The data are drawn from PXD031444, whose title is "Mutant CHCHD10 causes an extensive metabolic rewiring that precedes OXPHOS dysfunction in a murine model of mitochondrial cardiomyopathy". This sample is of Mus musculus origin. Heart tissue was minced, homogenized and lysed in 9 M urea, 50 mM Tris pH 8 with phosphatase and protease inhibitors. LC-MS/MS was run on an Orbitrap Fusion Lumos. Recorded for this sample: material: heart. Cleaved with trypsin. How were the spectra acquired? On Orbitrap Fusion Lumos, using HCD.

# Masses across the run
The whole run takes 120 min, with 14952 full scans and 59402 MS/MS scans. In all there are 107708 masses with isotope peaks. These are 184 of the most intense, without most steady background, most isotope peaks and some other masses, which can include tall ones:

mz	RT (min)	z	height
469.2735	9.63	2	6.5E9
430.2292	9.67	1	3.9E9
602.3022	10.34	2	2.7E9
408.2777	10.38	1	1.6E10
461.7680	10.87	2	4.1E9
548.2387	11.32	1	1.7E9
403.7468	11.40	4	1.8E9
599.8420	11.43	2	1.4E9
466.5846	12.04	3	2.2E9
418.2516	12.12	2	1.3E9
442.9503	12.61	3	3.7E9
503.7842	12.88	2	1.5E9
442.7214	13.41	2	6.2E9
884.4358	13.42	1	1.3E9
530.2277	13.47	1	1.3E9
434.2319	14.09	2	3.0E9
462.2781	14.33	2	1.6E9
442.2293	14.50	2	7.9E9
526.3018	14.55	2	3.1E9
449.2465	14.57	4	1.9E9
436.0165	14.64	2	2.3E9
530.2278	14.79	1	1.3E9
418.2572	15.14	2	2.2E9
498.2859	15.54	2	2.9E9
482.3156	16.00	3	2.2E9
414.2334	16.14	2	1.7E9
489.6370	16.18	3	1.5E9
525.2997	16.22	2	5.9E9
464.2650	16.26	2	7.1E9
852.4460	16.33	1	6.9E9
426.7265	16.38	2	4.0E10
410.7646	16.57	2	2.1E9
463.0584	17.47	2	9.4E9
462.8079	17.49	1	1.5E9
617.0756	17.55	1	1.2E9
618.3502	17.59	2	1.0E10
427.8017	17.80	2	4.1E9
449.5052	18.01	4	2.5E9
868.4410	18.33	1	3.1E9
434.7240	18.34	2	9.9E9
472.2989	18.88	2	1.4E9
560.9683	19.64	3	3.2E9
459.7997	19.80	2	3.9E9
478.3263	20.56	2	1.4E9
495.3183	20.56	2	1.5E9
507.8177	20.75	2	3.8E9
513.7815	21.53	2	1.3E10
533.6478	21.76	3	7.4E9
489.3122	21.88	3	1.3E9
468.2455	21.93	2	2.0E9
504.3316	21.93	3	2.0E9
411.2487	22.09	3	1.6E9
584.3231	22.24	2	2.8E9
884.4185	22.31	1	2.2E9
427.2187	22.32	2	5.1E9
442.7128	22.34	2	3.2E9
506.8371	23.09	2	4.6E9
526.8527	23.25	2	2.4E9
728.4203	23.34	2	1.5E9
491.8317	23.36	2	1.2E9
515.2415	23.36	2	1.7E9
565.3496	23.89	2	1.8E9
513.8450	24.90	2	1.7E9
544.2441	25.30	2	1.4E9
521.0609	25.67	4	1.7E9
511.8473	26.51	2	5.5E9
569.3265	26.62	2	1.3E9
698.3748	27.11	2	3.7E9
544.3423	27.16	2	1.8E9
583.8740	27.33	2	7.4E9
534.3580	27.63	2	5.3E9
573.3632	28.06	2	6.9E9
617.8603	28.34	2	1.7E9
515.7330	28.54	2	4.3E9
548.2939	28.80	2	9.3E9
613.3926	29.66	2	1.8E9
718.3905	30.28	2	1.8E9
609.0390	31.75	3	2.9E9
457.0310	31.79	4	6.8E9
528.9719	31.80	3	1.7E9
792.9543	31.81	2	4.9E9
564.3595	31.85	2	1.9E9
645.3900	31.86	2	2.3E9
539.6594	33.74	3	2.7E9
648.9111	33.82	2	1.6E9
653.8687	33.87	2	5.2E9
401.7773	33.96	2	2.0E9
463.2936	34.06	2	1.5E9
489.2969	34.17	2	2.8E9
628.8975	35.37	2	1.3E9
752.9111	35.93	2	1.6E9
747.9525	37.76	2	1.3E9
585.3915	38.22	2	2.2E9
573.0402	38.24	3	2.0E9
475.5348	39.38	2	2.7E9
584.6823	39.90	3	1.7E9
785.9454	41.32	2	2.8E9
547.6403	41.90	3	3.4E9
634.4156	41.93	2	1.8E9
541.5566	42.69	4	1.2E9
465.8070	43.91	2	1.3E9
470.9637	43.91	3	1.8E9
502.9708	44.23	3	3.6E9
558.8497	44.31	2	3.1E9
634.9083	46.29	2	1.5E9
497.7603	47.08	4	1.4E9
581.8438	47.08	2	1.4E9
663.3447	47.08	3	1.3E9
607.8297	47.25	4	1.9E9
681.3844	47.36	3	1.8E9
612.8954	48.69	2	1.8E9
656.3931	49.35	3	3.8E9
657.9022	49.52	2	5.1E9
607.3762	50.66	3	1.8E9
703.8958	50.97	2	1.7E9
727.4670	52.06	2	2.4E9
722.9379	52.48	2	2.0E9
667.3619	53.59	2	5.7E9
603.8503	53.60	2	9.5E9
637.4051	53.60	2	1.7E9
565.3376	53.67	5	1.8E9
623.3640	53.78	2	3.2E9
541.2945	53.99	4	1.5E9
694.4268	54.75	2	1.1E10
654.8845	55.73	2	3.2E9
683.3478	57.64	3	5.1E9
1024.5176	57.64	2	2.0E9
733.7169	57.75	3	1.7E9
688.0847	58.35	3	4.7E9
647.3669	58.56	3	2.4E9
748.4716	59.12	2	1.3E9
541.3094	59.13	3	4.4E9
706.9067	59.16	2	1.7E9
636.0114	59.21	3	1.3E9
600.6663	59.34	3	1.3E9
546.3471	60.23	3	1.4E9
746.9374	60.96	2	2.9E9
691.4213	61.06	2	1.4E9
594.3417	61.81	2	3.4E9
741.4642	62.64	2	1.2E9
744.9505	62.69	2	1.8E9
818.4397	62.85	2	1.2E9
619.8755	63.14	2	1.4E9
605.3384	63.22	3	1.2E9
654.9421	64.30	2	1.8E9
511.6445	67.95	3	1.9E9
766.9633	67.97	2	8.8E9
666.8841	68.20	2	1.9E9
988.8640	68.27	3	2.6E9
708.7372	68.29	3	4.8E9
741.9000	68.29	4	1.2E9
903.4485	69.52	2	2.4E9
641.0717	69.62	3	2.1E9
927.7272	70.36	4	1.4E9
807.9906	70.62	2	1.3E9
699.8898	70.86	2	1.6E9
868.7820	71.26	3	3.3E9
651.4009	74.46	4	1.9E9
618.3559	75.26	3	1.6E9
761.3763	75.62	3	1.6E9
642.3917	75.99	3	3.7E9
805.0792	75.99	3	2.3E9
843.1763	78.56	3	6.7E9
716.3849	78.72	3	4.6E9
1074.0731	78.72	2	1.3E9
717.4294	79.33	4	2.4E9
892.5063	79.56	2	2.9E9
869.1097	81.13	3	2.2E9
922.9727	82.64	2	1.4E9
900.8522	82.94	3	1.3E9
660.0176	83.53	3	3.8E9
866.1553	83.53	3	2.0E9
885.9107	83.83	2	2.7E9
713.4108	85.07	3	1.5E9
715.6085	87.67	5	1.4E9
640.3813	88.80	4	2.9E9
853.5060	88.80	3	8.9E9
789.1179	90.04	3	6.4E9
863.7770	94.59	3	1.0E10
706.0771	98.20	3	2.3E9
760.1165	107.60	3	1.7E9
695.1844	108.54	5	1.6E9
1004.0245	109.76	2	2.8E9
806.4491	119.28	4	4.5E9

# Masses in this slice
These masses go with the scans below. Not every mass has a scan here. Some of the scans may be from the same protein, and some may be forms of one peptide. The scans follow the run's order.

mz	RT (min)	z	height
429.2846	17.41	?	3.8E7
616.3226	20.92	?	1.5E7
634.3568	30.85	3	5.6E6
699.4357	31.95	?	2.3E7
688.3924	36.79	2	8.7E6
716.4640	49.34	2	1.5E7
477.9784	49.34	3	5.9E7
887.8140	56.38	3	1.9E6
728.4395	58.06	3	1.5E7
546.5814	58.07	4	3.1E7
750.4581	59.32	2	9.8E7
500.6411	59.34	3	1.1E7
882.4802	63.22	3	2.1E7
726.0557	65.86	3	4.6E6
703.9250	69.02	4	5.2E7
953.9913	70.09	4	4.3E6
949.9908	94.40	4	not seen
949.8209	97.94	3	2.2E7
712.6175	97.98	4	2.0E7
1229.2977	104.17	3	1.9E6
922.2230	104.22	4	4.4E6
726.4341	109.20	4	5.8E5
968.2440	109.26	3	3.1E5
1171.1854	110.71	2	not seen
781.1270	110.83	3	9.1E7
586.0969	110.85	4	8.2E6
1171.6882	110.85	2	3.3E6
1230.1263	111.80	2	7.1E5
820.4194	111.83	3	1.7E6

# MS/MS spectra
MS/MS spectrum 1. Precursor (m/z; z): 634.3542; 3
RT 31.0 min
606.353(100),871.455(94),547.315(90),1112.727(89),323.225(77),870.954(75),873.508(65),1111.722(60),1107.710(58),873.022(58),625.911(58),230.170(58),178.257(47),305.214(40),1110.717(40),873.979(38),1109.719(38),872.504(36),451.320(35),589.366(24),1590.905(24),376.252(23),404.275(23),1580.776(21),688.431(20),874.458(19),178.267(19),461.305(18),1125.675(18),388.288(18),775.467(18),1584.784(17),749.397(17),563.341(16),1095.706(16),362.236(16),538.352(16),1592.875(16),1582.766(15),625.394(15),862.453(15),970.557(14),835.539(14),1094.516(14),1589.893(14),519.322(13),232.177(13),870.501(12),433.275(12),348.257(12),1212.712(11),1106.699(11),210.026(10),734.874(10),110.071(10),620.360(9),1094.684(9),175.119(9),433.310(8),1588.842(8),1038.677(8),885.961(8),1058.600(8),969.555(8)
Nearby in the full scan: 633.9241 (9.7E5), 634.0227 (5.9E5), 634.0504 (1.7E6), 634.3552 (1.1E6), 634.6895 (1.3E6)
ID: (tmtpro)-VSEESEELRSK(tmtpro) [very likely]
Peaks accounted for:
m/z 305.21: tag ion
m/z 451.32: y1
m/z 404.28: b1
m/z 749.40: b4
m/z 538.35: y2
m/z 1094.52: b7
m/z 620.36: b3
m/z 433.31: y1-H2O

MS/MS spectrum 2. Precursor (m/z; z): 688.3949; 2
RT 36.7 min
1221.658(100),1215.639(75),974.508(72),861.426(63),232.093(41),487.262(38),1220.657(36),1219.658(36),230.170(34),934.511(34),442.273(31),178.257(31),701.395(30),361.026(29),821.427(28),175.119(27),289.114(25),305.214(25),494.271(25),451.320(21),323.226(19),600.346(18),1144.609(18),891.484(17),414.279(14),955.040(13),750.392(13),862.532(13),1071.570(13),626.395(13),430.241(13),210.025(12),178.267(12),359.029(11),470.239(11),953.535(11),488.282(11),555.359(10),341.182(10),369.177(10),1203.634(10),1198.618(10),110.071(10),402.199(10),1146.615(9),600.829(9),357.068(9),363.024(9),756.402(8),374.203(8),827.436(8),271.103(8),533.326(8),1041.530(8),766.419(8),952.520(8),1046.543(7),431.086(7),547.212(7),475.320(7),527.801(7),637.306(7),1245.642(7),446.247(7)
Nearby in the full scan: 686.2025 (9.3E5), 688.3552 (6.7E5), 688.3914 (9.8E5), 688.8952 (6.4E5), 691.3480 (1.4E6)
ID: (tmtpro)-HLALSNNFR [near certain]
Peaks accounted for:
m/z 934.51: y8
m/z 442.27: b1
m/z 821.43: y7
m/z 175.12: y1
m/z 305.21: tag ion
m/z 414.28: a1
m/z 750.39: y6
m/z 626.40: b3
m/z 555.36: b2
m/z 110.07: imm H
m/z 527.80: b7²⁺
m/z 637.31: y5

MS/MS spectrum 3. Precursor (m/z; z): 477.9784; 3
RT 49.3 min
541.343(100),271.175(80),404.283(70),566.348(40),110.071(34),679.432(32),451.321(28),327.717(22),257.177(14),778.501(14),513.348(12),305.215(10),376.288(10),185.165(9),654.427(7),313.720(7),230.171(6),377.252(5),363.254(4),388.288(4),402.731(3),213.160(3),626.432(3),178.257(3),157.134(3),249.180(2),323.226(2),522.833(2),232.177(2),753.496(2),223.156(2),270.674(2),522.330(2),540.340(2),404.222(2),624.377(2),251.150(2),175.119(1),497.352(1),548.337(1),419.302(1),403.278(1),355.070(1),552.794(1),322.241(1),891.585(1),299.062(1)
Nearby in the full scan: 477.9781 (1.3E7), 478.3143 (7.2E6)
ID: (tmtpro)-VHIVIDK(tmtpro) [near certain]
Peaks accounted for:
m/z 541.34: b2
m/z 271.18: b2²⁺
m/z 404.28: b1
m/z 566.35: y2
m/z 110.07: imm H
m/z 679.43: y3
m/z 451.32: y1
m/z 327.72: b3²⁺
m/z 778.50: y4
m/z 513.35: a2
m/z 305.22: tag ion
m/z 376.29: a1
m/z 185.17: IV-CO internal
m/z 654.43: b3
m/z 377.25: b4²⁺
m/z 213.16: IV internal
m/z 626.43: a3
m/z 753.50: b4
m/z 223.16: HI-CO internal
m/z 251.15: HI internal
m/z 548.34: y2-H2O
m/z 891.59: y5

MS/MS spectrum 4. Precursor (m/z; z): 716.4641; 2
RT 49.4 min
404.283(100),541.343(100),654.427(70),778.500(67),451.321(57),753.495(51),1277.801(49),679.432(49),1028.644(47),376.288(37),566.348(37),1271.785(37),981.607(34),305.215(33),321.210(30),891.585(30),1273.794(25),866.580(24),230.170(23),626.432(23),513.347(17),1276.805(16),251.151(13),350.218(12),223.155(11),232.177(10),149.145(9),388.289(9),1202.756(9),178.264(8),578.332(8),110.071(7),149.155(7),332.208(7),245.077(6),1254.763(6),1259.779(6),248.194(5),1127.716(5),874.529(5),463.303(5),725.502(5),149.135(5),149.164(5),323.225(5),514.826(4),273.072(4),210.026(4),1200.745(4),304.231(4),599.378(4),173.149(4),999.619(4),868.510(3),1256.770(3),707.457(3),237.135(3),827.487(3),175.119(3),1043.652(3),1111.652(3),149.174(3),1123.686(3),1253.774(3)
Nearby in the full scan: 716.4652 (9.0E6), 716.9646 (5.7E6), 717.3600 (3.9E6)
The same neutral mass as scan 3, at another charge and at about the same time. Shared peaks include that scan's b2, b3, b4, y1, y2, y3, y4 and y5.
ID: (tmtpro)-VHIVIDK(tmtpro) [near certain]
Peaks accounted for:
m/z 404.28: b1
m/z 541.34: b2
m/z 654.43: b3
m/z 778.50: y4
m/z 451.32: y1
m/z 753.50: b4
m/z 679.43: y3
m/z 1028.64: y6
m/z 376.29: a1
m/z 566.35: y2
m/z 981.61: b6
m/z 305.22: tag ion
m/z 891.59: y5
m/z 866.58: b5
m/z 626.43: a3
m/z 513.35: a2
m/z 251.15: HI internal
m/z 350.22: HIV internal
m/z 223.16: HI-CO internal
m/z 110.07: imm H
m/z 463.30: HIVI internal
m/z 725.50: a4
m/z 514.83: y6²⁺
m/z 707.46: prec-H2O²⁺

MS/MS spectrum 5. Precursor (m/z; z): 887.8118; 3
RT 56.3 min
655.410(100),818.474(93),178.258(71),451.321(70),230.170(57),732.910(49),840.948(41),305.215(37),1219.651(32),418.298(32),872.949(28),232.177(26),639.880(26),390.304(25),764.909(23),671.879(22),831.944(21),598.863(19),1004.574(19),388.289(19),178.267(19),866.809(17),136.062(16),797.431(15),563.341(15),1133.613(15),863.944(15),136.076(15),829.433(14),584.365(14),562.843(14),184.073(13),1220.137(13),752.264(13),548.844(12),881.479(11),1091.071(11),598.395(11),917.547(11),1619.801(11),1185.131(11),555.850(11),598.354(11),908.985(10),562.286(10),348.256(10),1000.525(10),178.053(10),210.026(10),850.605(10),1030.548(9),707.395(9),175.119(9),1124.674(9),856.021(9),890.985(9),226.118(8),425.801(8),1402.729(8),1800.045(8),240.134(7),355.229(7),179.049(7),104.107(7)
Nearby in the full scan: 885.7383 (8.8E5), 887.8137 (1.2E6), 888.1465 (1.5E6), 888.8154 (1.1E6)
ID: (tmtpro)-IK(tmtpro)NC(cam)AM(ox)ADESVYGFK(tmtpro) [near certain]
Peaks accounted for:
m/z 655.41: y3
m/z 818.47: y4
m/z 451.32: y1
m/z 305.22: tag ion
m/z 418.30: b1
m/z 872.95: b10²⁺
m/z 390.30: a1
m/z 764.91: b8²⁺
m/z 671.88: b6²⁺
m/z 1004.57: y6
m/z 563.34: b4²⁺ iso1
m/z 1133.61: y7
m/z 863.94: b10-H2O²⁺
m/z 136.08: imm Y
m/z 829.43: b9²⁺
m/z 562.84: b4²⁺
m/z 598.40: y2
m/z 917.55: y5
m/z 598.35: b5²⁺
m/z 850.61: b2
m/z 707.40: b7²⁺
m/z 1124.67: b4
m/z 425.80: b2²⁺

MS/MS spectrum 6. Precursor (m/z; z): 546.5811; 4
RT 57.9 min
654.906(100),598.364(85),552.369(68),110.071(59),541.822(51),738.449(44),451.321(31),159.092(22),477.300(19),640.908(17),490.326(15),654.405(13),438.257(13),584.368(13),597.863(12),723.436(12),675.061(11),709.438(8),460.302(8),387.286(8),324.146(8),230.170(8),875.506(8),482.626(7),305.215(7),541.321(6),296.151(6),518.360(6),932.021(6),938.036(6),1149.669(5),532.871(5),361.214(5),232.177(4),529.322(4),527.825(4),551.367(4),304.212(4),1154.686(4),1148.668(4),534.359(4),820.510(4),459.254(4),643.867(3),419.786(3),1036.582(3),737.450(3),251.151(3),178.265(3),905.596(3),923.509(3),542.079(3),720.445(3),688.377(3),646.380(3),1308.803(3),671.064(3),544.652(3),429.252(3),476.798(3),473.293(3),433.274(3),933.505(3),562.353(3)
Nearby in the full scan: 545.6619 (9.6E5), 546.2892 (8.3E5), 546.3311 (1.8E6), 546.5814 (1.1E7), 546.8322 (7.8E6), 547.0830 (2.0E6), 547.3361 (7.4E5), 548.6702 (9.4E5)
ID: (tmtpro)-TK(tmtpro)DELLHWTK(tmtpro) [near certain]
Peaks accounted for:
m/z 654.91: b6²⁺
m/z 598.36: b5²⁺
m/z 552.37: y2
m/z 110.07: imm H
m/z 541.82: b4²⁺
m/z 738.45: y3
m/z 451.32: y1
m/z 159.09: imm W
m/z 477.30: b3²⁺
m/z 438.26: y4²⁺
m/z 723.44: b7²⁺
m/z 324.15: HW internal
m/z 875.51: y4
m/z 482.63: b7³⁺
m/z 305.22: tag ion
m/z 296.15: HW-CO internal
m/z 361.21: y3-NH3²⁺
m/z 534.36: y2-H2O
m/z 419.79: b2²⁺
m/z 251.15: LH internal
m/z 542.08: prec-H2O⁴⁺
m/z 720.45: y3-H2O
m/z 1308.80: b6
m/z 544.65: b8³⁺
m/z 429.25: y4-H2O²⁺

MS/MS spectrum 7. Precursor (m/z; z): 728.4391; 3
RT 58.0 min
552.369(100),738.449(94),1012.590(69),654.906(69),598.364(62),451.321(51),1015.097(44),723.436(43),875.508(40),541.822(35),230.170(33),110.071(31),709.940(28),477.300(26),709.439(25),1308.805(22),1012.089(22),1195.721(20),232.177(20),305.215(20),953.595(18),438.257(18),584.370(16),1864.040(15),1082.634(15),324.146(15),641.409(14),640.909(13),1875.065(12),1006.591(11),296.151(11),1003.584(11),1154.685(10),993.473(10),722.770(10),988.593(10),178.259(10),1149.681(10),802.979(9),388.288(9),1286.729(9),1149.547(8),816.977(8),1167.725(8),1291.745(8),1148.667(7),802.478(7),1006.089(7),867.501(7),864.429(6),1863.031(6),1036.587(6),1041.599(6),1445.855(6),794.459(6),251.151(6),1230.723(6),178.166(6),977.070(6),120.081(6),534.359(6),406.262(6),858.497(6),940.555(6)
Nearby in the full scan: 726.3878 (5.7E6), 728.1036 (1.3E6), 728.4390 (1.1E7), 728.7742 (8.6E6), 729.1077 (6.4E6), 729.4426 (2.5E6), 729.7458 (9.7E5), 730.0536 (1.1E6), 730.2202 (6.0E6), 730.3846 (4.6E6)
The same neutral mass as scan 6, in a different charge state and at about the same time. Recurring here: that scan's b6, b6²⁺, b7²⁺, y1, y2, y3, y4 and y4²⁺.
ID: (tmtpro)-TK(tmtpro)DELLHWTK(tmtpro) [near certain]
Peaks accounted for:
m/z 552.37: y2
m/z 738.45: y3
m/z 654.91: b6²⁺
m/z 598.36: b5²⁺
m/z 451.32: y1
m/z 723.44: b7²⁺
m/z 875.51: y4
m/z 541.82: b4²⁺
m/z 110.07: imm H
m/z 477.30: b3²⁺
m/z 1308.81: b6
m/z 1195.72: b5
m/z 305.22: tag ion
m/z 953.60: b3
m/z 438.26: y4²⁺
m/z 1082.63: b4
m/z 324.15: HW internal
m/z 296.15: HW-CO internal
m/z 722.77: prec-NH3³⁺
m/z 988.59: y5
m/z 1167.73: a5
m/z 1445.86: b7
m/z 251.15: LH internal
m/z 1230.72: y7
m/z 534.36: y2-H2O
m/z 406.26: b1

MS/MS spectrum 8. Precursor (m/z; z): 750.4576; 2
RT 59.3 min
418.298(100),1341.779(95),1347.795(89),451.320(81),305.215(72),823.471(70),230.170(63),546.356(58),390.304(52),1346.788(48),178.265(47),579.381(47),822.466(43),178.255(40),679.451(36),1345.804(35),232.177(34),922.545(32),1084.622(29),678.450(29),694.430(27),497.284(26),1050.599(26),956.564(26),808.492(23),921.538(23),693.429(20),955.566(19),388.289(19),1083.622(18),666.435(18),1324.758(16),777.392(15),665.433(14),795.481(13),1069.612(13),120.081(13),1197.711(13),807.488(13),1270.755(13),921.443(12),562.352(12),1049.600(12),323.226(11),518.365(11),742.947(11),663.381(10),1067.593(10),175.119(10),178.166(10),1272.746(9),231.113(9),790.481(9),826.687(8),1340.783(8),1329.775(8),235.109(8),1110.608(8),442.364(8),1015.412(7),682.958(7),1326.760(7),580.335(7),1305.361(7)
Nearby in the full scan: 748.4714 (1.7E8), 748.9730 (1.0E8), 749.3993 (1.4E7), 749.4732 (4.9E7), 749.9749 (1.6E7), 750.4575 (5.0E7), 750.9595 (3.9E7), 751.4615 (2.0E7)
ID: (tmtpro)-LQFEVQK(tmtpro) [near certain]
Peaks accounted for:
m/z 418.30: b1
m/z 451.32: y1
m/z 305.22: tag ion
m/z 546.36: b2
m/z 390.30: a1
m/z 579.38: y2
m/z 822.47: b4
m/z 678.45: y3
m/z 921.54: b5
m/z 693.43: b3
m/z 665.43: a3
m/z 120.08: imm F
m/z 807.49: y4
m/z 562.35: y2-NH3
m/z 1049.60: b6
m/z 518.37: a2

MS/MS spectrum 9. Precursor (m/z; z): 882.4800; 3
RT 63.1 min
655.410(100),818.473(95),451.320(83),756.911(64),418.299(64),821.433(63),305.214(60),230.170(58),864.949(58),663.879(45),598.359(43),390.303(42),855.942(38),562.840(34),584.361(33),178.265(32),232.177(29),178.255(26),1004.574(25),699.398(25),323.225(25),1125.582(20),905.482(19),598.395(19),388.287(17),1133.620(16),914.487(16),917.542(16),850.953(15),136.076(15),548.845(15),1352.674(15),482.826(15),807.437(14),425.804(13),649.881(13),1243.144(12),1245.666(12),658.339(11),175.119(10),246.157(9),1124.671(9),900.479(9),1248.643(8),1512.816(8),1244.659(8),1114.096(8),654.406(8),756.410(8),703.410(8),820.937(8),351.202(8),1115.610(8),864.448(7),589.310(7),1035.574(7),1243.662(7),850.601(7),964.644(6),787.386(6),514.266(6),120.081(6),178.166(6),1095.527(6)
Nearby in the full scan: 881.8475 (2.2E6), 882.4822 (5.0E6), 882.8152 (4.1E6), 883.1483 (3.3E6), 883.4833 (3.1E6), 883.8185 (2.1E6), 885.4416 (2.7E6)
Against scan 5, this peptide measures about 16.00 Da lighter. The peaks in common include scan 5's b4²⁺, b5²⁺, y1, y3, y4, y5, y6 and y7. Moved by the same mass, divided by the ion's charge: that scan's b6²⁺ to 663.88, b7²⁺ to 699.40, b8²⁺ to 756.91, b9²⁺ to 821.43, b10²⁺ to 864.95.
ID: (tmtpro)-IK(tmtpro)NC(cam)AMADESVYGFK(tmtpro) [near certain]
Peaks accounted for:
m/z 655.41: y3
m/z 818.47: y4
m/z 451.32: y1
m/z 756.91: b8²⁺
m/z 418.30: b1
m/z 821.43: b9²⁺
m/z 305.21: tag ion
m/z 864.95: b10²⁺
m/z 663.88: b6²⁺
m/z 598.36: b5²⁺
m/z 390.30: a1
m/z 855.94: b10-H2O²⁺
m/z 562.84: b4²⁺
m/z 1004.57: y6
m/z 699.40: b7²⁺
m/z 905.48: b11-H2O²⁺
m/z 1133.62: y7
m/z 914.49: b11²⁺
m/z 917.54: y5
m/z 136.08: imm Y
m/z 482.83: b3²⁺
m/z 425.80: b2²⁺
m/z 1124.67: b4
m/z 1248.64: y8
m/z 1512.82: b8
m/z 1115.61: y7-H2O
m/z 850.60: b2
m/z 964.64: b3
m/z 120.08: imm F

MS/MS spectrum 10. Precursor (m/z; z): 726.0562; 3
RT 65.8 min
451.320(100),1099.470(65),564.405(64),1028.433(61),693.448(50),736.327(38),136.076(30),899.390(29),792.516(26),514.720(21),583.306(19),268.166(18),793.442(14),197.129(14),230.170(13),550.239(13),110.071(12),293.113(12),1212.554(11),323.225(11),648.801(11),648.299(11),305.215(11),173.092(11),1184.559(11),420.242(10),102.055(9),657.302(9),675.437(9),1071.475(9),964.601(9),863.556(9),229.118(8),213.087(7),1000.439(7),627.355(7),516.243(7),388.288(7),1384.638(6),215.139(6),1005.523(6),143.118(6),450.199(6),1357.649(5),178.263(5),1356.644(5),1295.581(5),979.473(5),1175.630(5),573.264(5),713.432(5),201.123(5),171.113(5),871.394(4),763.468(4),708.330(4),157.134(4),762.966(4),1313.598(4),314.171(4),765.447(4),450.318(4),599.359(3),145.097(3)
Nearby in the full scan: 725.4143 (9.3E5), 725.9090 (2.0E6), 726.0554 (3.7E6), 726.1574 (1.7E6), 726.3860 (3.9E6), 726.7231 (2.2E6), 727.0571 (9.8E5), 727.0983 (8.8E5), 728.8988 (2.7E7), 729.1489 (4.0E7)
ID: RTEEGYYEAITAVELK(tmtpro) [near certain]
Peaks accounted for:
m/z 451.32: y1
m/z 1099.47: b9
m/z 564.41: y2
m/z 1028.43: b8
m/z 693.45: y3
m/z 736.33: b6
m/z 136.08: imm Y
m/z 899.39: b7
m/z 792.52: y4
m/z 514.72: b8²⁺
m/z 793.44: y11-H2O²⁺
m/z 197.13: IT-H2O internal
m/z 550.24: b9²⁺
m/z 293.11: YE internal
m/z 1212.55: b10
m/z 648.80: b11-H2O²⁺ iso1
m/z 648.30: b11-H2O²⁺
m/z 305.22: tag ion
m/z 173.09: TA internal
m/z 1184.56: a10
m/z 102.06: imm E
m/z 657.30: b11²⁺
m/z 675.44: y3-H2O
m/z 1071.48: a9
m/z 964.60: y6
m/z 863.56: y5
m/z 229.12: VE internal
m/z 1000.44: a8
m/z 516.24: b4
m/z 1384.64: b12
m/z 215.14: IT internal
m/z 143.12: AV-CO internal
m/z 450.20: b7²⁺
m/z 1357.65: a12 iso1
m/z 1356.64: a12
m/z 1295.58: b11-H2O
m/z 573.26: b5
m/z 201.12: VE-CO internal
m/z 171.11: AV internal
m/z 871.39: a7
m/z 708.33: a6
m/z 1313.60: b11
m/z 314.17: EAI internal
m/z 145.10: TA-CO internal

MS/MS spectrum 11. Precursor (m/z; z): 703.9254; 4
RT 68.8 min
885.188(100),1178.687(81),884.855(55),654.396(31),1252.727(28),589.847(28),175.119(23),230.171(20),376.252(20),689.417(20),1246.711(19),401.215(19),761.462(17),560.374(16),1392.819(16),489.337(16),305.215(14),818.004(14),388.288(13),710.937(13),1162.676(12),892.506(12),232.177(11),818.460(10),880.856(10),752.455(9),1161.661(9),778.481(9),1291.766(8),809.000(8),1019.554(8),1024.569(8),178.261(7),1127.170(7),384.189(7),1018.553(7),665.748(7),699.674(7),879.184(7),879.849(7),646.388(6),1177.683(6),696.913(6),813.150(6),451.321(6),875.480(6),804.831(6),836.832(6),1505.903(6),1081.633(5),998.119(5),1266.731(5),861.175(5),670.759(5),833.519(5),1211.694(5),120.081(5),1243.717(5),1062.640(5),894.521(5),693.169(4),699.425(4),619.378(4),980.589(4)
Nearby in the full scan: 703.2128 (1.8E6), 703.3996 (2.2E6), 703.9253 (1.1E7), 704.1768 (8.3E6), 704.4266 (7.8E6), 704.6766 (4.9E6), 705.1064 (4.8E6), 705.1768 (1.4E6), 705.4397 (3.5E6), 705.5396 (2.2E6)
ID: (tmtpro)-ALAEEGK(tmtpro)ITIPTFK(tmtpro)PER [near certain]
Peaks accounted for:
m/z 1178.69: y7
m/z 654.40: b7²⁺
m/z 589.85: y7²⁺
m/z 175.12: y1
m/z 376.25: b1
m/z 689.42: b4
m/z 401.22: y3
m/z 761.46: b9²⁺
m/z 560.37: b3
m/z 1392.82: y9
m/z 489.34: b2
m/z 305.22: tag ion
m/z 818.00: b10²⁺
m/z 710.94: b8²⁺
m/z 1162.68: y15²⁺
m/z 818.46: b5
m/z 752.46: b9-H2O²⁺
m/z 1161.66: y7-NH3
m/z 778.48: PTFK(tmtpro) internal
m/z 1291.77: y8
m/z 809.00: b10-H2O²⁺
m/z 1127.17: y14²⁺
m/z 384.19: y3-NH3
m/z 665.75: y12³⁺
m/z 699.67: prec-NH3⁴⁺
m/z 646.39: y8²⁺
m/z 696.91: y9²⁺
m/z 813.15: y16³⁺
m/z 875.48: b6
m/z 804.83: b14³⁺
m/z 1505.90: y10
m/z 1081.63: y6
m/z 998.12: y12²⁺
m/z 833.52: y4
m/z 120.08: imm F
m/z 1062.64: y13²⁺
m/z 699.43: prec-H2O⁴⁺
m/z 619.38: EGK(tmtpro) internal
m/z 980.59: y5

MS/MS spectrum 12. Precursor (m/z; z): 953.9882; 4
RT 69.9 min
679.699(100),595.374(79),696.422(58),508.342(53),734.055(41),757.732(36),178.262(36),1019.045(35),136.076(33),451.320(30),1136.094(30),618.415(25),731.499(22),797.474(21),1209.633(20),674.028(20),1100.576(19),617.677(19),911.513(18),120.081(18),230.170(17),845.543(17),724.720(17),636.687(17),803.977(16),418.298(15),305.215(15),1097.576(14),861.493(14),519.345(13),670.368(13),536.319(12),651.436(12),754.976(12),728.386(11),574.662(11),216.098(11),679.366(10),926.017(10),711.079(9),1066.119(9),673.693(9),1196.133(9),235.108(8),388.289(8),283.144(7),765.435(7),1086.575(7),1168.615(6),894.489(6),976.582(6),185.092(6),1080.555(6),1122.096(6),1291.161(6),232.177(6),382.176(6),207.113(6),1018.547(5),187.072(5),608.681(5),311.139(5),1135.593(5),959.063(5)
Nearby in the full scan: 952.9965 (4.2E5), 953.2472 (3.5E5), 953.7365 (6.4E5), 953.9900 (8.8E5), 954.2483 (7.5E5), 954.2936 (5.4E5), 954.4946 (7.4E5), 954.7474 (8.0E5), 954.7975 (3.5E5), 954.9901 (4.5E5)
ID: (tmtpro)-LTVLNMM(ox)K(tmtpro)DDEGEYAFYAGENTTSGK(tmtpro) [very likely] or (tmtpro)-LTVLNM(ox)MK(tmtpro)DDEGEYAFYAGENTTSGK(tmtpro) [long shot]
The doubt is over which residue is modified.
Peaks accounted for under the best match:
m/z 595.37: y3
m/z 696.42: y4
m/z 508.34: y2
m/z 136.08: imm Y
m/z 451.32: y1
m/z 618.42: b3
m/z 731.50: b4
m/z 797.47: y5
m/z 911.51: y6
m/z 120.08: imm F
m/z 845.54: b5
m/z 418.30: b1
m/z 305.22: tag ion
m/z 1097.58: y8
m/z 519.35: b2
m/z 1168.62: y9
m/z 894.49: y6-NH3
m/z 976.58: b6
m/z 1080.56: y8-NH3
m/z 382.18: YAF internal

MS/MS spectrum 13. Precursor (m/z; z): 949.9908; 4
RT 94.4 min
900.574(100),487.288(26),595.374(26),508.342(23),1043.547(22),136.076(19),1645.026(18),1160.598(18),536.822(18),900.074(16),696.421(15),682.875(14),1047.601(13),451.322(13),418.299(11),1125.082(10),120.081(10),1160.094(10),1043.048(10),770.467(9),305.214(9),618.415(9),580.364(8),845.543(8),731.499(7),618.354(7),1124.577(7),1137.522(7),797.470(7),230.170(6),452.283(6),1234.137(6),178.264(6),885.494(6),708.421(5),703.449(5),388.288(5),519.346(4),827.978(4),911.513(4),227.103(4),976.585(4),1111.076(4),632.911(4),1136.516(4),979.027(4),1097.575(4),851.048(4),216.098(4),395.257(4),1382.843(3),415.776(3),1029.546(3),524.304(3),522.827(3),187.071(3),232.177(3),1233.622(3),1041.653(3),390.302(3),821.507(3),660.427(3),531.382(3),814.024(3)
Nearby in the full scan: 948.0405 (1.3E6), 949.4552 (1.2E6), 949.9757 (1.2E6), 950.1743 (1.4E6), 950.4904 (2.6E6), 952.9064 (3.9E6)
Compared with scan 12, this peptide measures about 15.99 Da lighter. Shared peaks include that scan's b6, y1, y2, y3, y4, y5, y6 and y8.
ID: (tmtpro)-LTVLNMMK(tmtpro)DDEGEYAFYAGENTTSGK(tmtpro) [near certain]
Peaks accounted for:
m/z 595.37: y3
m/z 508.34: y2
m/z 1043.55: b13²⁺ iso1
m/z 136.08: imm Y
m/z 1160.60: b15²⁺ iso1
m/z 696.42: y4
m/z 451.32: y1
m/z 418.30: b1
m/z 1125.08: b14²⁺ iso1
m/z 120.08: imm F
m/z 1160.09: b15²⁺
m/z 1043.05: b13²⁺
m/z 770.47: b8²⁺
m/z 305.21: tag ion
m/z 618.42: b3
m/z 845.54: b5
m/z 731.50: b4
m/z 1124.58: b14²⁺
m/z 797.47: y5
m/z 885.49: b10²⁺
m/z 519.35: b2
m/z 827.98: b9²⁺
m/z 911.51: y6
m/z 976.59: b6
m/z 1097.58: y8
m/z 1233.62: b16²⁺
m/z 390.30: a1

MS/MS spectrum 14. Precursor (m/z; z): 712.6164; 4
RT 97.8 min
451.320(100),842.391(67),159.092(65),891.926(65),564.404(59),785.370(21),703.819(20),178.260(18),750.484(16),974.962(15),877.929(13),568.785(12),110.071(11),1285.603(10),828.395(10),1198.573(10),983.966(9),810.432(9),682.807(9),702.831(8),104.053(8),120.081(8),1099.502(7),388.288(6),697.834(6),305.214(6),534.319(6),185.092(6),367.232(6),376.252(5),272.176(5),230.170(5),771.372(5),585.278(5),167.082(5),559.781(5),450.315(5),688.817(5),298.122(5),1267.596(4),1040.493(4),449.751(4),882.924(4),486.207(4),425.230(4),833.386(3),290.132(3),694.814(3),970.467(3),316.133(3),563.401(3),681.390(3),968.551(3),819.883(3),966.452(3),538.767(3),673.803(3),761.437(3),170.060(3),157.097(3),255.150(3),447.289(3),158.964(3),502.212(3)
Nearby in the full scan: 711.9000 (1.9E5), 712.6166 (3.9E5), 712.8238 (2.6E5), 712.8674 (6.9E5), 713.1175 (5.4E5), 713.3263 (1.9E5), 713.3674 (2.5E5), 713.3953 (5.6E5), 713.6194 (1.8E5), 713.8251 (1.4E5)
ID: (tmtpro)-AASFEC(cam)EVSHFNVPSMWLK(tmtpro) [near certain]
Peaks accounted for:
m/z 451.32: y1
m/z 842.39: b12²⁺
m/z 159.09: imm W
m/z 891.93: b13²⁺
m/z 564.40: y2
m/z 785.37: b11²⁺
m/z 750.48: y3
m/z 974.96: b15-H2O²⁺
m/z 110.07: imm H
m/z 1285.60: b9
m/z 1198.57: b8
m/z 983.97: b15²⁺
m/z 810.43: b5
m/z 702.83: b10-H2O²⁺
m/z 104.05: imm M
m/z 120.08: imm F
m/z 1099.50: b7
m/z 305.21: tag ion
m/z 534.32: b3
m/z 185.09: PS internal
m/z 367.23: y3-NH3²⁺
m/z 376.25: b1
m/z 167.08: PS-H2O internal
m/z 298.12: PSM-H2O internal
m/z 1267.60: b9-H2O
m/z 1040.49: b16-H2O²⁺
m/z 882.92: b13-H2O²⁺
m/z 486.21: SHFN internal
m/z 833.39: b12-H2O²⁺
m/z 970.47: b6
m/z 316.13: PSM internal
m/z 681.39: b4
m/z 968.55: y5
m/z 157.10: PS-CO internal
m/z 447.29: b2
m/z 502.21: PSMW internal

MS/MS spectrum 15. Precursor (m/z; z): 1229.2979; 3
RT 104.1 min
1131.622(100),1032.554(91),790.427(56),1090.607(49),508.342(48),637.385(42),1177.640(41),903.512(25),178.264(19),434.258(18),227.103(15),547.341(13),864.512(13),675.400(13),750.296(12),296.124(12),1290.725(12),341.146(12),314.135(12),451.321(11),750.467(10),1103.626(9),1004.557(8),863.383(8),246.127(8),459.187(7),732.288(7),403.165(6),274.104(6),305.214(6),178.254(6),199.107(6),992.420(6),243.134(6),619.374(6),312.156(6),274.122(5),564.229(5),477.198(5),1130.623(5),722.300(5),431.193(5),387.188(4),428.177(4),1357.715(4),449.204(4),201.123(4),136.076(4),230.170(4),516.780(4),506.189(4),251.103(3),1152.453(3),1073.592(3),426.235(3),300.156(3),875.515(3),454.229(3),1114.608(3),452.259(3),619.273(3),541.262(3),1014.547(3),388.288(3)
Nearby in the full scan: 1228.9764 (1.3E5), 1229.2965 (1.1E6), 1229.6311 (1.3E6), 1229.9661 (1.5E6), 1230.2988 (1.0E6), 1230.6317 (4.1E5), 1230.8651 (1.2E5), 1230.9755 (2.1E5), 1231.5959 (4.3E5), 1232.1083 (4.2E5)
ID: (tmtpro)-ELQDIEVPESYSGELEC(cam)IISPENIEGK(tmtpro) [near certain]
Peaks accounted for:
m/z 1131.62: b7
m/z 1032.55: b6
m/z 790.43: b4
m/z 1090.61: y7
m/z 508.34: y2
m/z 637.39: y3
m/z 1177.64: y8
m/z 903.51: b5
m/z 434.26: b1
m/z 227.10: PE internal
m/z 547.34: b2
m/z 864.51: y5
m/z 675.40: b3
m/z 296.12: PES-H2O internal
m/z 1290.73: y9
m/z 341.15: PEN internal
m/z 314.14: PES internal
m/z 451.32: y1
m/z 750.47: y4
m/z 1103.63: a7
m/z 1004.56: a6
m/z 246.13: C(cam)I-CO internal
m/z 403.17: LEC(cam) internal
m/z 274.10: SGE internal
m/z 305.21: tag ion
m/z 199.11: PE-CO internal
m/z 243.13: IE internal
m/z 619.37: y3-H2O
m/z 274.12: C(cam)I internal
m/z 564.23: PESYS internal
m/z 477.20: PESY internal
m/z 387.19: SGEL internal
m/z 428.18: SPEN internal
m/z 1357.72: b9
m/z 201.12: IS internal
m/z 136.08: imm Y
m/z 251.10: SY internal
m/z 300.16: GEL internal
m/z 875.52: a5
m/z 454.23: PENI internal
m/z 1014.55: b6-H2O

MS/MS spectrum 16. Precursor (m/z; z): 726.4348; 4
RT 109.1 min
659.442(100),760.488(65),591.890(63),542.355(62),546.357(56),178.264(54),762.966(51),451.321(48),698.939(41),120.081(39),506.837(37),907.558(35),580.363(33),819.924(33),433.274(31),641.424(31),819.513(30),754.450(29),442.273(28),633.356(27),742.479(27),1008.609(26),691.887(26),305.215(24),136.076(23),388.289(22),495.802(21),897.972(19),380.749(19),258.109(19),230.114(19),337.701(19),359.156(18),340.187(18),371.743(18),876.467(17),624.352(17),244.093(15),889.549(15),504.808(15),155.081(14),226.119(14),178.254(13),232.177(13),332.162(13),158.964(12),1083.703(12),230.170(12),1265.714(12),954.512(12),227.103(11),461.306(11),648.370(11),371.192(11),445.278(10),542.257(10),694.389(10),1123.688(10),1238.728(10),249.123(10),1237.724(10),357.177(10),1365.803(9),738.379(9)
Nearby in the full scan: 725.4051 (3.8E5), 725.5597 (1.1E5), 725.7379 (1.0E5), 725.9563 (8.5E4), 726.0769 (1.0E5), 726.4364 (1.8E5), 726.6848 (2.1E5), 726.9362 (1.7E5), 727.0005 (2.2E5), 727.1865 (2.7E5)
ID: (tmtpro)-QLITFTQELQDVVAK(tmtpro)EK(tmtpro) [near certain]
Peaks accounted for:
m/z 659.44: b3
m/z 760.49: b4
m/z 591.89: y5²⁺
m/z 542.36: y4²⁺
m/z 546.36: b2
m/z 762.97: y8²⁺
m/z 451.32: y1
m/z 698.94: y7²⁺
m/z 120.08: imm F
m/z 506.84: y3²⁺
m/z 907.56: b5
m/z 580.36: y2
m/z 433.27: b1
m/z 641.42: y6²⁺
m/z 819.51: y9²⁺
m/z 754.45: y8-NH3²⁺
m/z 742.48: b4-H2O
m/z 1008.61: b6
m/z 305.22: tag ion
m/z 258.11: QE internal
m/z 230.11: TQ internal
m/z 359.16: TQE internal
m/z 244.09: QD internal
m/z 889.55: b5-H2O
m/z 1083.70: y4
m/z 1265.71: b8
m/z 371.19: QEL internal
m/z 249.12: TF internal
m/z 357.18: LQD internal

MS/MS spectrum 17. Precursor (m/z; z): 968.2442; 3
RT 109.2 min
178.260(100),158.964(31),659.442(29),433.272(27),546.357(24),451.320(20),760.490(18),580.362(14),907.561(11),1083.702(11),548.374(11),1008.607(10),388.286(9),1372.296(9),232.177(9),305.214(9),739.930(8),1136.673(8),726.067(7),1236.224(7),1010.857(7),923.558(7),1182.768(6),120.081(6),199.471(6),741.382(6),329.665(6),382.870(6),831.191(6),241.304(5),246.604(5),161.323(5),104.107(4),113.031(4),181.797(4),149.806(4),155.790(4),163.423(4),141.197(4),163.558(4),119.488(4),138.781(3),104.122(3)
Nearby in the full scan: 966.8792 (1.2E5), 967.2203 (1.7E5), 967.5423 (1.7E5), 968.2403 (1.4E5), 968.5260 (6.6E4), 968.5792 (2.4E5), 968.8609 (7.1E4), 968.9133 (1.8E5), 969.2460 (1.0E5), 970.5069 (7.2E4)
The same neutral mass as scan 16, in a different charge state and at about the same time. The peaks in common include scan 16's b2, b3, b4, b5, b6, y1, y2 and y4.
ID: (tmtpro)-QLITFTQELQDVVAK(tmtpro)EK(tmtpro) [near certain]
Peaks accounted for:
m/z 659.44: b3
m/z 433.27: b1
m/z 546.36: b2
m/z 451.32: y1
m/z 760.49: b4
m/z 580.36: y2
m/z 907.56: b5
m/z 1083.70: y4
m/z 1008.61: b6
m/z 305.21: tag ion
m/z 1136.67: b7
m/z 1182.77: y5
m/z 120.08: imm F

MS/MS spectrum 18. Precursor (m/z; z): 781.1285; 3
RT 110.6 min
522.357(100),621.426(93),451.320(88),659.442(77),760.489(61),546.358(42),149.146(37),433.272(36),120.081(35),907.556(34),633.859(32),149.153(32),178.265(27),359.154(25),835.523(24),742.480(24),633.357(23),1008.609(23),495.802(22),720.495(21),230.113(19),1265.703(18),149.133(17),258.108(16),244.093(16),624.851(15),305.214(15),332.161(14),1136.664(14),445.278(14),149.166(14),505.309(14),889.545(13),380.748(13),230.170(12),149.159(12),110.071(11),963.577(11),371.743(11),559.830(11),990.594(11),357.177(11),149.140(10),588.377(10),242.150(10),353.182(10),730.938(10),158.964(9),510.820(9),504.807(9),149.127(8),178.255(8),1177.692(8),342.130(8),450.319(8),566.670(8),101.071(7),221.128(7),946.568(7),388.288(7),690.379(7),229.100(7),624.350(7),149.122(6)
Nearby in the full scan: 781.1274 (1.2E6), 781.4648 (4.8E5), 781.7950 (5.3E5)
Relative to scan 16, the neutral mass is about 561.35 Da lighter. Shared peaks include that scan's b1, b2, b3, b4, b5, b6, b8 and y1. Moved by the same mass: scan 16's y4 to 522.36 (y2 here).
ID: (tmtpro)-QLITFTQELQDVVAK(tmtpro) [near certain]
Peaks accounted for:
m/z 522.36: y2
m/z 621.43: y3
m/z 451.32: y1
m/z 659.44: b3
m/z 760.49: b4
m/z 546.36: b2
m/z 433.27: b1
m/z 120.08: imm F
m/z 907.56: b5
m/z 359.15: TQE internal
m/z 835.52: y5
m/z 742.48: b4-H2O
m/z 1008.61: b6
m/z 720.50: y4
m/z 230.11: TQ internal
m/z 1265.70: b8
m/z 258.11: QE internal
m/z 244.09: QD internal
m/z 305.21: tag ion
m/z 1136.66: b7
m/z 889.55: b5-H2O
m/z 963.58: y6
m/z 990.59: b6-H2O
m/z 357.18: LQD internal
m/z 242.15: LQ internal
m/z 101.07: imm Q

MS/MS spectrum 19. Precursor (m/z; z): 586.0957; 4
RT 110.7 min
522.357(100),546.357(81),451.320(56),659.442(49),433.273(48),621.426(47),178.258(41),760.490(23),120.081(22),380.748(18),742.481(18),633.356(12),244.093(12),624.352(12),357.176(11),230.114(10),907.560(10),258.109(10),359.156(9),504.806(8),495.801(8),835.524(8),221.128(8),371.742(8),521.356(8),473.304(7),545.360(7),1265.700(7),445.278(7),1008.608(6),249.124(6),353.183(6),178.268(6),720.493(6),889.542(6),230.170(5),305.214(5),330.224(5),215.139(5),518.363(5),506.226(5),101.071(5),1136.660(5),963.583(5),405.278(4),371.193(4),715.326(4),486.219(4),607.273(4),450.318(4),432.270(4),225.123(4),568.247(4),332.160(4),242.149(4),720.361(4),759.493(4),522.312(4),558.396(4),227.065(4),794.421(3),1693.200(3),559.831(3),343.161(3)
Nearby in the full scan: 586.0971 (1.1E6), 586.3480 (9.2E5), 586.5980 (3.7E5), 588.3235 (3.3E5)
Same neutral mass as scan 18, at another charge and at about the same time. The peaks in common include that scan's b7, b8, y1, y2, y3, y4, y5 and y6.
ID: (tmtpro)-QLITFTQELQDVVAK(tmtpro) [near certain]
Peaks accounted for:
m/z 522.36: y2
m/z 546.36: b2
m/z 451.32: y1
m/z 659.44: b3
m/z 433.27: b1
m/z 621.43: y3
m/z 760.49: b4
m/z 120.08: imm F
m/z 742.48: b4-H2O
m/z 244.09: QD internal
m/z 357.18: LQD internal
m/z 230.11: TQ internal
m/z 907.56: b5
m/z 258.11: QE internal
m/z 359.16: TQE internal
m/z 835.52: y5
m/z 221.13: TF-CO internal
m/z 1265.70: b8
m/z 1008.61: b6
m/z 249.12: TF internal
m/z 353.18: QEL-H2O internal
m/z 720.49: y4
m/z 889.54: b5-H2O
m/z 305.21: tag ion
m/z 215.14: IT internal
m/z 518.36: a2
m/z 506.23: FTQE internal
m/z 101.07: imm Q
m/z 1136.66: b7
m/z 963.58: y6
m/z 405.28: a1
m/z 371.19: QEL internal
m/z 486.22: ELQD internal
m/z 242.15: LQ internal
m/z 343.16: QDV internal

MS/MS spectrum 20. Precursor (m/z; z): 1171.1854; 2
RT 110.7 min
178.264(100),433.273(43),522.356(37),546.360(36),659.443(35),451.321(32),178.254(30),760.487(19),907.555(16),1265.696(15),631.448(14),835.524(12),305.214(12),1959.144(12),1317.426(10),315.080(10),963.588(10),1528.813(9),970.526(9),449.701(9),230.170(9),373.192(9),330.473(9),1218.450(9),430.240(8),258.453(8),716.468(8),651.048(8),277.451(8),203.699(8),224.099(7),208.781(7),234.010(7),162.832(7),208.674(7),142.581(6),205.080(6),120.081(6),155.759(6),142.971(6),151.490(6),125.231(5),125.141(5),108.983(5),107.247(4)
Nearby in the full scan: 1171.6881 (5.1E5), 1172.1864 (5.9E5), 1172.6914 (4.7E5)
Same neutral mass as scan 19, at another charge and at about the same time. Shared peaks include scan 19's b3, b4, b5, b8, y1, y2, y5 and y6.
ID: (tmtpro)-QLITFTQELQDVVAK(tmtpro) [near certain]
Peaks accounted for:
m/z 433.27: b1
m/z 522.36: y2
m/z 546.36: b2
m/z 659.44: b3
m/z 451.32: y1
m/z 760.49: b4
m/z 907.56: b5
m/z 1265.70: b8
m/z 631.45: a3
m/z 835.52: y5
m/z 305.21: tag ion
m/z 963.59: y6
m/z 120.08: imm F

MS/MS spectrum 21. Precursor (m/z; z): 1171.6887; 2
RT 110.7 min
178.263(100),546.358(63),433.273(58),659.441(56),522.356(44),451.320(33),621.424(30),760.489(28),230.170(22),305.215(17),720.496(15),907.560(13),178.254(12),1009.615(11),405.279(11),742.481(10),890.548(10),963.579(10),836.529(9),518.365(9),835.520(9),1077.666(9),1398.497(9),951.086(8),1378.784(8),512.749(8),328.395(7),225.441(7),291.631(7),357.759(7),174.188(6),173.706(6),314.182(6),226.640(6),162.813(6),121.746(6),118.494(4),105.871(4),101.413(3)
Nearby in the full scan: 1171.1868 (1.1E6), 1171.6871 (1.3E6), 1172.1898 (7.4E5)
ID: (tmtpro)-QLITFTQELQDVVAK(tmtpro) selected as M+1 [near certain]
Peaks accounted for:
m/z 546.36: b2
m/z 433.27: b1
m/z 659.44: b3
m/z 522.36: y2
m/z 451.32: y1
m/z 621.42: y3
m/z 760.49: b4
m/z 305.22: tag ion
m/z 720.50: y4
m/z 907.56: b5
m/z 405.28: a1
m/z 742.48: b4-H2O
m/z 963.58: y6
m/z 836.53: y5 iso1
m/z 518.37: a2
m/z 835.52: y5
m/z 1378.78: b9

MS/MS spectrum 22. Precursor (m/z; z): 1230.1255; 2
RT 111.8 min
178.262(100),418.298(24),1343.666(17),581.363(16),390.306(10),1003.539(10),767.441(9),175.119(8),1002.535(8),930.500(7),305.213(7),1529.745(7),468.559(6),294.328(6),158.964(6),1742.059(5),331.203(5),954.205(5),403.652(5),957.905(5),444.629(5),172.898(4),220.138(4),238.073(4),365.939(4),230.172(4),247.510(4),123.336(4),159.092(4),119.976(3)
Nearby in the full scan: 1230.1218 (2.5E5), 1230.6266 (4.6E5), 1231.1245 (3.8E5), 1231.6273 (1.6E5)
ID: (tmtpro)-IYWYWPEDNVC(cam)ELVIR [very likely]
Peaks accounted for:
m/z 418.30: b1
m/z 1343.67: y11
m/z 581.36: b2
m/z 390.31: a1
m/z 1003.54: y8 iso1
m/z 767.44: b3
m/z 175.12: y1
m/z 1002.54: y8
m/z 930.50: b4
m/z 305.21: tag ion
m/z 1529.75: y12
m/z 159.09: imm W

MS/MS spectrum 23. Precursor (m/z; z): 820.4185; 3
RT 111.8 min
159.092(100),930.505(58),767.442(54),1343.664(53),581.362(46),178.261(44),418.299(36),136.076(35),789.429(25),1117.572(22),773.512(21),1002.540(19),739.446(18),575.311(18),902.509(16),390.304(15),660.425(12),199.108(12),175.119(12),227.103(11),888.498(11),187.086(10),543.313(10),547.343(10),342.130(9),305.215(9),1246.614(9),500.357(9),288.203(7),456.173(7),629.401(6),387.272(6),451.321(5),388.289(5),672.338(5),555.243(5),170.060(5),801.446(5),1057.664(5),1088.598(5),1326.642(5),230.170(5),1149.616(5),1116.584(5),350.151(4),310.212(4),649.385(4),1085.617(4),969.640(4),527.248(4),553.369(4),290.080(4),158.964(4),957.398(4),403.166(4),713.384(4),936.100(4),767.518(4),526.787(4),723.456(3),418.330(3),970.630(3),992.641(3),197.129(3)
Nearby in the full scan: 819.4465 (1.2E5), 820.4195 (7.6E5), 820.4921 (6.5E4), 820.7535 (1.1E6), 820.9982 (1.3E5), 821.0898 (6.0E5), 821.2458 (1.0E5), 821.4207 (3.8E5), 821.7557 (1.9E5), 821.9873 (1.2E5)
The same neutral mass as scan 22, at another charge and at about the same time. Shared peaks include scan 22's b1, b2, b3, b4, y1, y8 and y11.
ID: (tmtpro)-IYWYWPEDNVC(cam)ELVIR [near certain]
Peaks accounted for:
m/z 159.09: imm W
m/z 930.51: b4
m/z 767.44: b3
m/z 1343.66: y11
m/z 581.36: b2
m/z 418.30: b1
m/z 136.08: imm Y
m/z 789.43: y6
m/z 1117.57: y9
m/z 1002.54: y8
m/z 739.45: a3
m/z 902.51: a4
m/z 390.30: a1
m/z 199.11: PE-CO internal
m/z 175.12: y1
m/z 227.10: PE internal
m/z 888.50: y7
m/z 342.13: PED internal
m/z 305.22: tag ion
m/z 1246.61: y10
m/z 500.36: y4
m/z 288.20: y2
m/z 456.17: PEDN internal
m/z 629.40: y5
m/z 387.27: y3
m/z 672.34: y11²⁺
m/z 555.24: PEDNV internal
m/z 1326.64: y11-NH3
m/z 1116.58: b5
m/z 350.15: YW internal
m/z 553.37: a2
m/z 290.08: C(cam)E internal
m/z 403.17: C(cam)EL internal

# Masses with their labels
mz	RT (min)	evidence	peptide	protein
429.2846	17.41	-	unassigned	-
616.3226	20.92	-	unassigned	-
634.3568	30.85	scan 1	(tmtpro)-VSEESEELRSK(tmtpro)	Ttn
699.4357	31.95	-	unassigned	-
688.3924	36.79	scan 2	(tmtpro)-HLALSNNFR	Ttn
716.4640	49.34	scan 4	(tmtpro)-VHIVIDK(tmtpro)	Ttn
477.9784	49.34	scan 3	(tmtpro)-VHIVIDK(tmtpro)	Ttn
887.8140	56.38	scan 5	(tmtpro)-IK(tmtpro)NC(cam)AM(ox)ADESVYGFK(tmtpro)	Ttn
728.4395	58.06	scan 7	(tmtpro)-TK(tmtpro)DELLHWTK(tmtpro)	Ttn
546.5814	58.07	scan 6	(tmtpro)-TK(tmtpro)DELLHWTK(tmtpro)	Ttn
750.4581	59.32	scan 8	(tmtpro)-LQFEVQK(tmtpro)	Ttn
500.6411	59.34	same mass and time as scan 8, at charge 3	(tmtpro)-LQFEVQK(tmtpro)	Ttn
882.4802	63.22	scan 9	(tmtpro)-IK(tmtpro)NC(cam)AMADESVYGFK(tmtpro)	Ttn
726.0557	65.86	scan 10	RTEEGYYEAITAVELK(tmtpro)	Ttn
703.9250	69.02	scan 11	(tmtpro)-ALAEEGK(tmtpro)ITIPTFK(tmtpro)PER	Ttn
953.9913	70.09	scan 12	(tmtpro)-LTVLNMM(ox)K(tmtpro)DDEGEYAFYAGENTTSGK(tmtpro) (site uncertain)	Ttn
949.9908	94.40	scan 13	(tmtpro)-LTVLNMMK(tmtpro)DDEGEYAFYAGENTTSGK(tmtpro)	Ttn
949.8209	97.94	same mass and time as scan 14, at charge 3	(tmtpro)-AASFEC(cam)EVSHFNVPSMWLK(tmtpro)	Ttn
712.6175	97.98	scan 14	(tmtpro)-AASFEC(cam)EVSHFNVPSMWLK(tmtpro)	Ttn
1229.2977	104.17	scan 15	(tmtpro)-ELQDIEVPESYSGELEC(cam)IISPENIEGK(tmtpro)	Ttn
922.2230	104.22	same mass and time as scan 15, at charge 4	(tmtpro)-ELQDIEVPESYSGELEC(cam)IISPENIEGK(tmtpro)	Ttn
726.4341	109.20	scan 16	(tmtpro)-QLITFTQELQDVVAK(tmtpro)EK(tmtpro)	Ttn
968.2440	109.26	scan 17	(tmtpro)-QLITFTQELQDVVAK(tmtpro)EK(tmtpro)	Ttn
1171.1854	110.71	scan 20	(tmtpro)-QLITFTQELQDVVAK(tmtpro)	Ttn
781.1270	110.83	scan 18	(tmtpro)-QLITFTQELQDVVAK(tmtpro)	Ttn
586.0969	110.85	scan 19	(tmtpro)-QLITFTQELQDVVAK(tmtpro)	Ttn
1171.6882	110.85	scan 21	(tmtpro)-QLITFTQELQDVVAK(tmtpro) selected as M+1	Ttn
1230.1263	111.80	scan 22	(tmtpro)-IYWYWPEDNVC(cam)ELVIR	Ttn
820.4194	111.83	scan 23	(tmtpro)-IYWYWPEDNVC(cam)ELVIR	Ttn

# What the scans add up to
- Scans 1, 2, 3, 4, 5, 6, 7, 8, 9, 10, 11, 12, 13, 14, 15, 16, 17, 18, 19, 20, 21, 22 and 23: 14 peptides of Titin (Ttn, A2ASS6). These scans cover residues 1963-1969, 1996-2006, 2010-2025, 2040-2049, 2058-2074, 2130-2145, 2178-2194, 2278-2304, 2407-2413, 2595-2620, 2664-2672, 2772-2786 and 2904-2922 of its 35213 residues.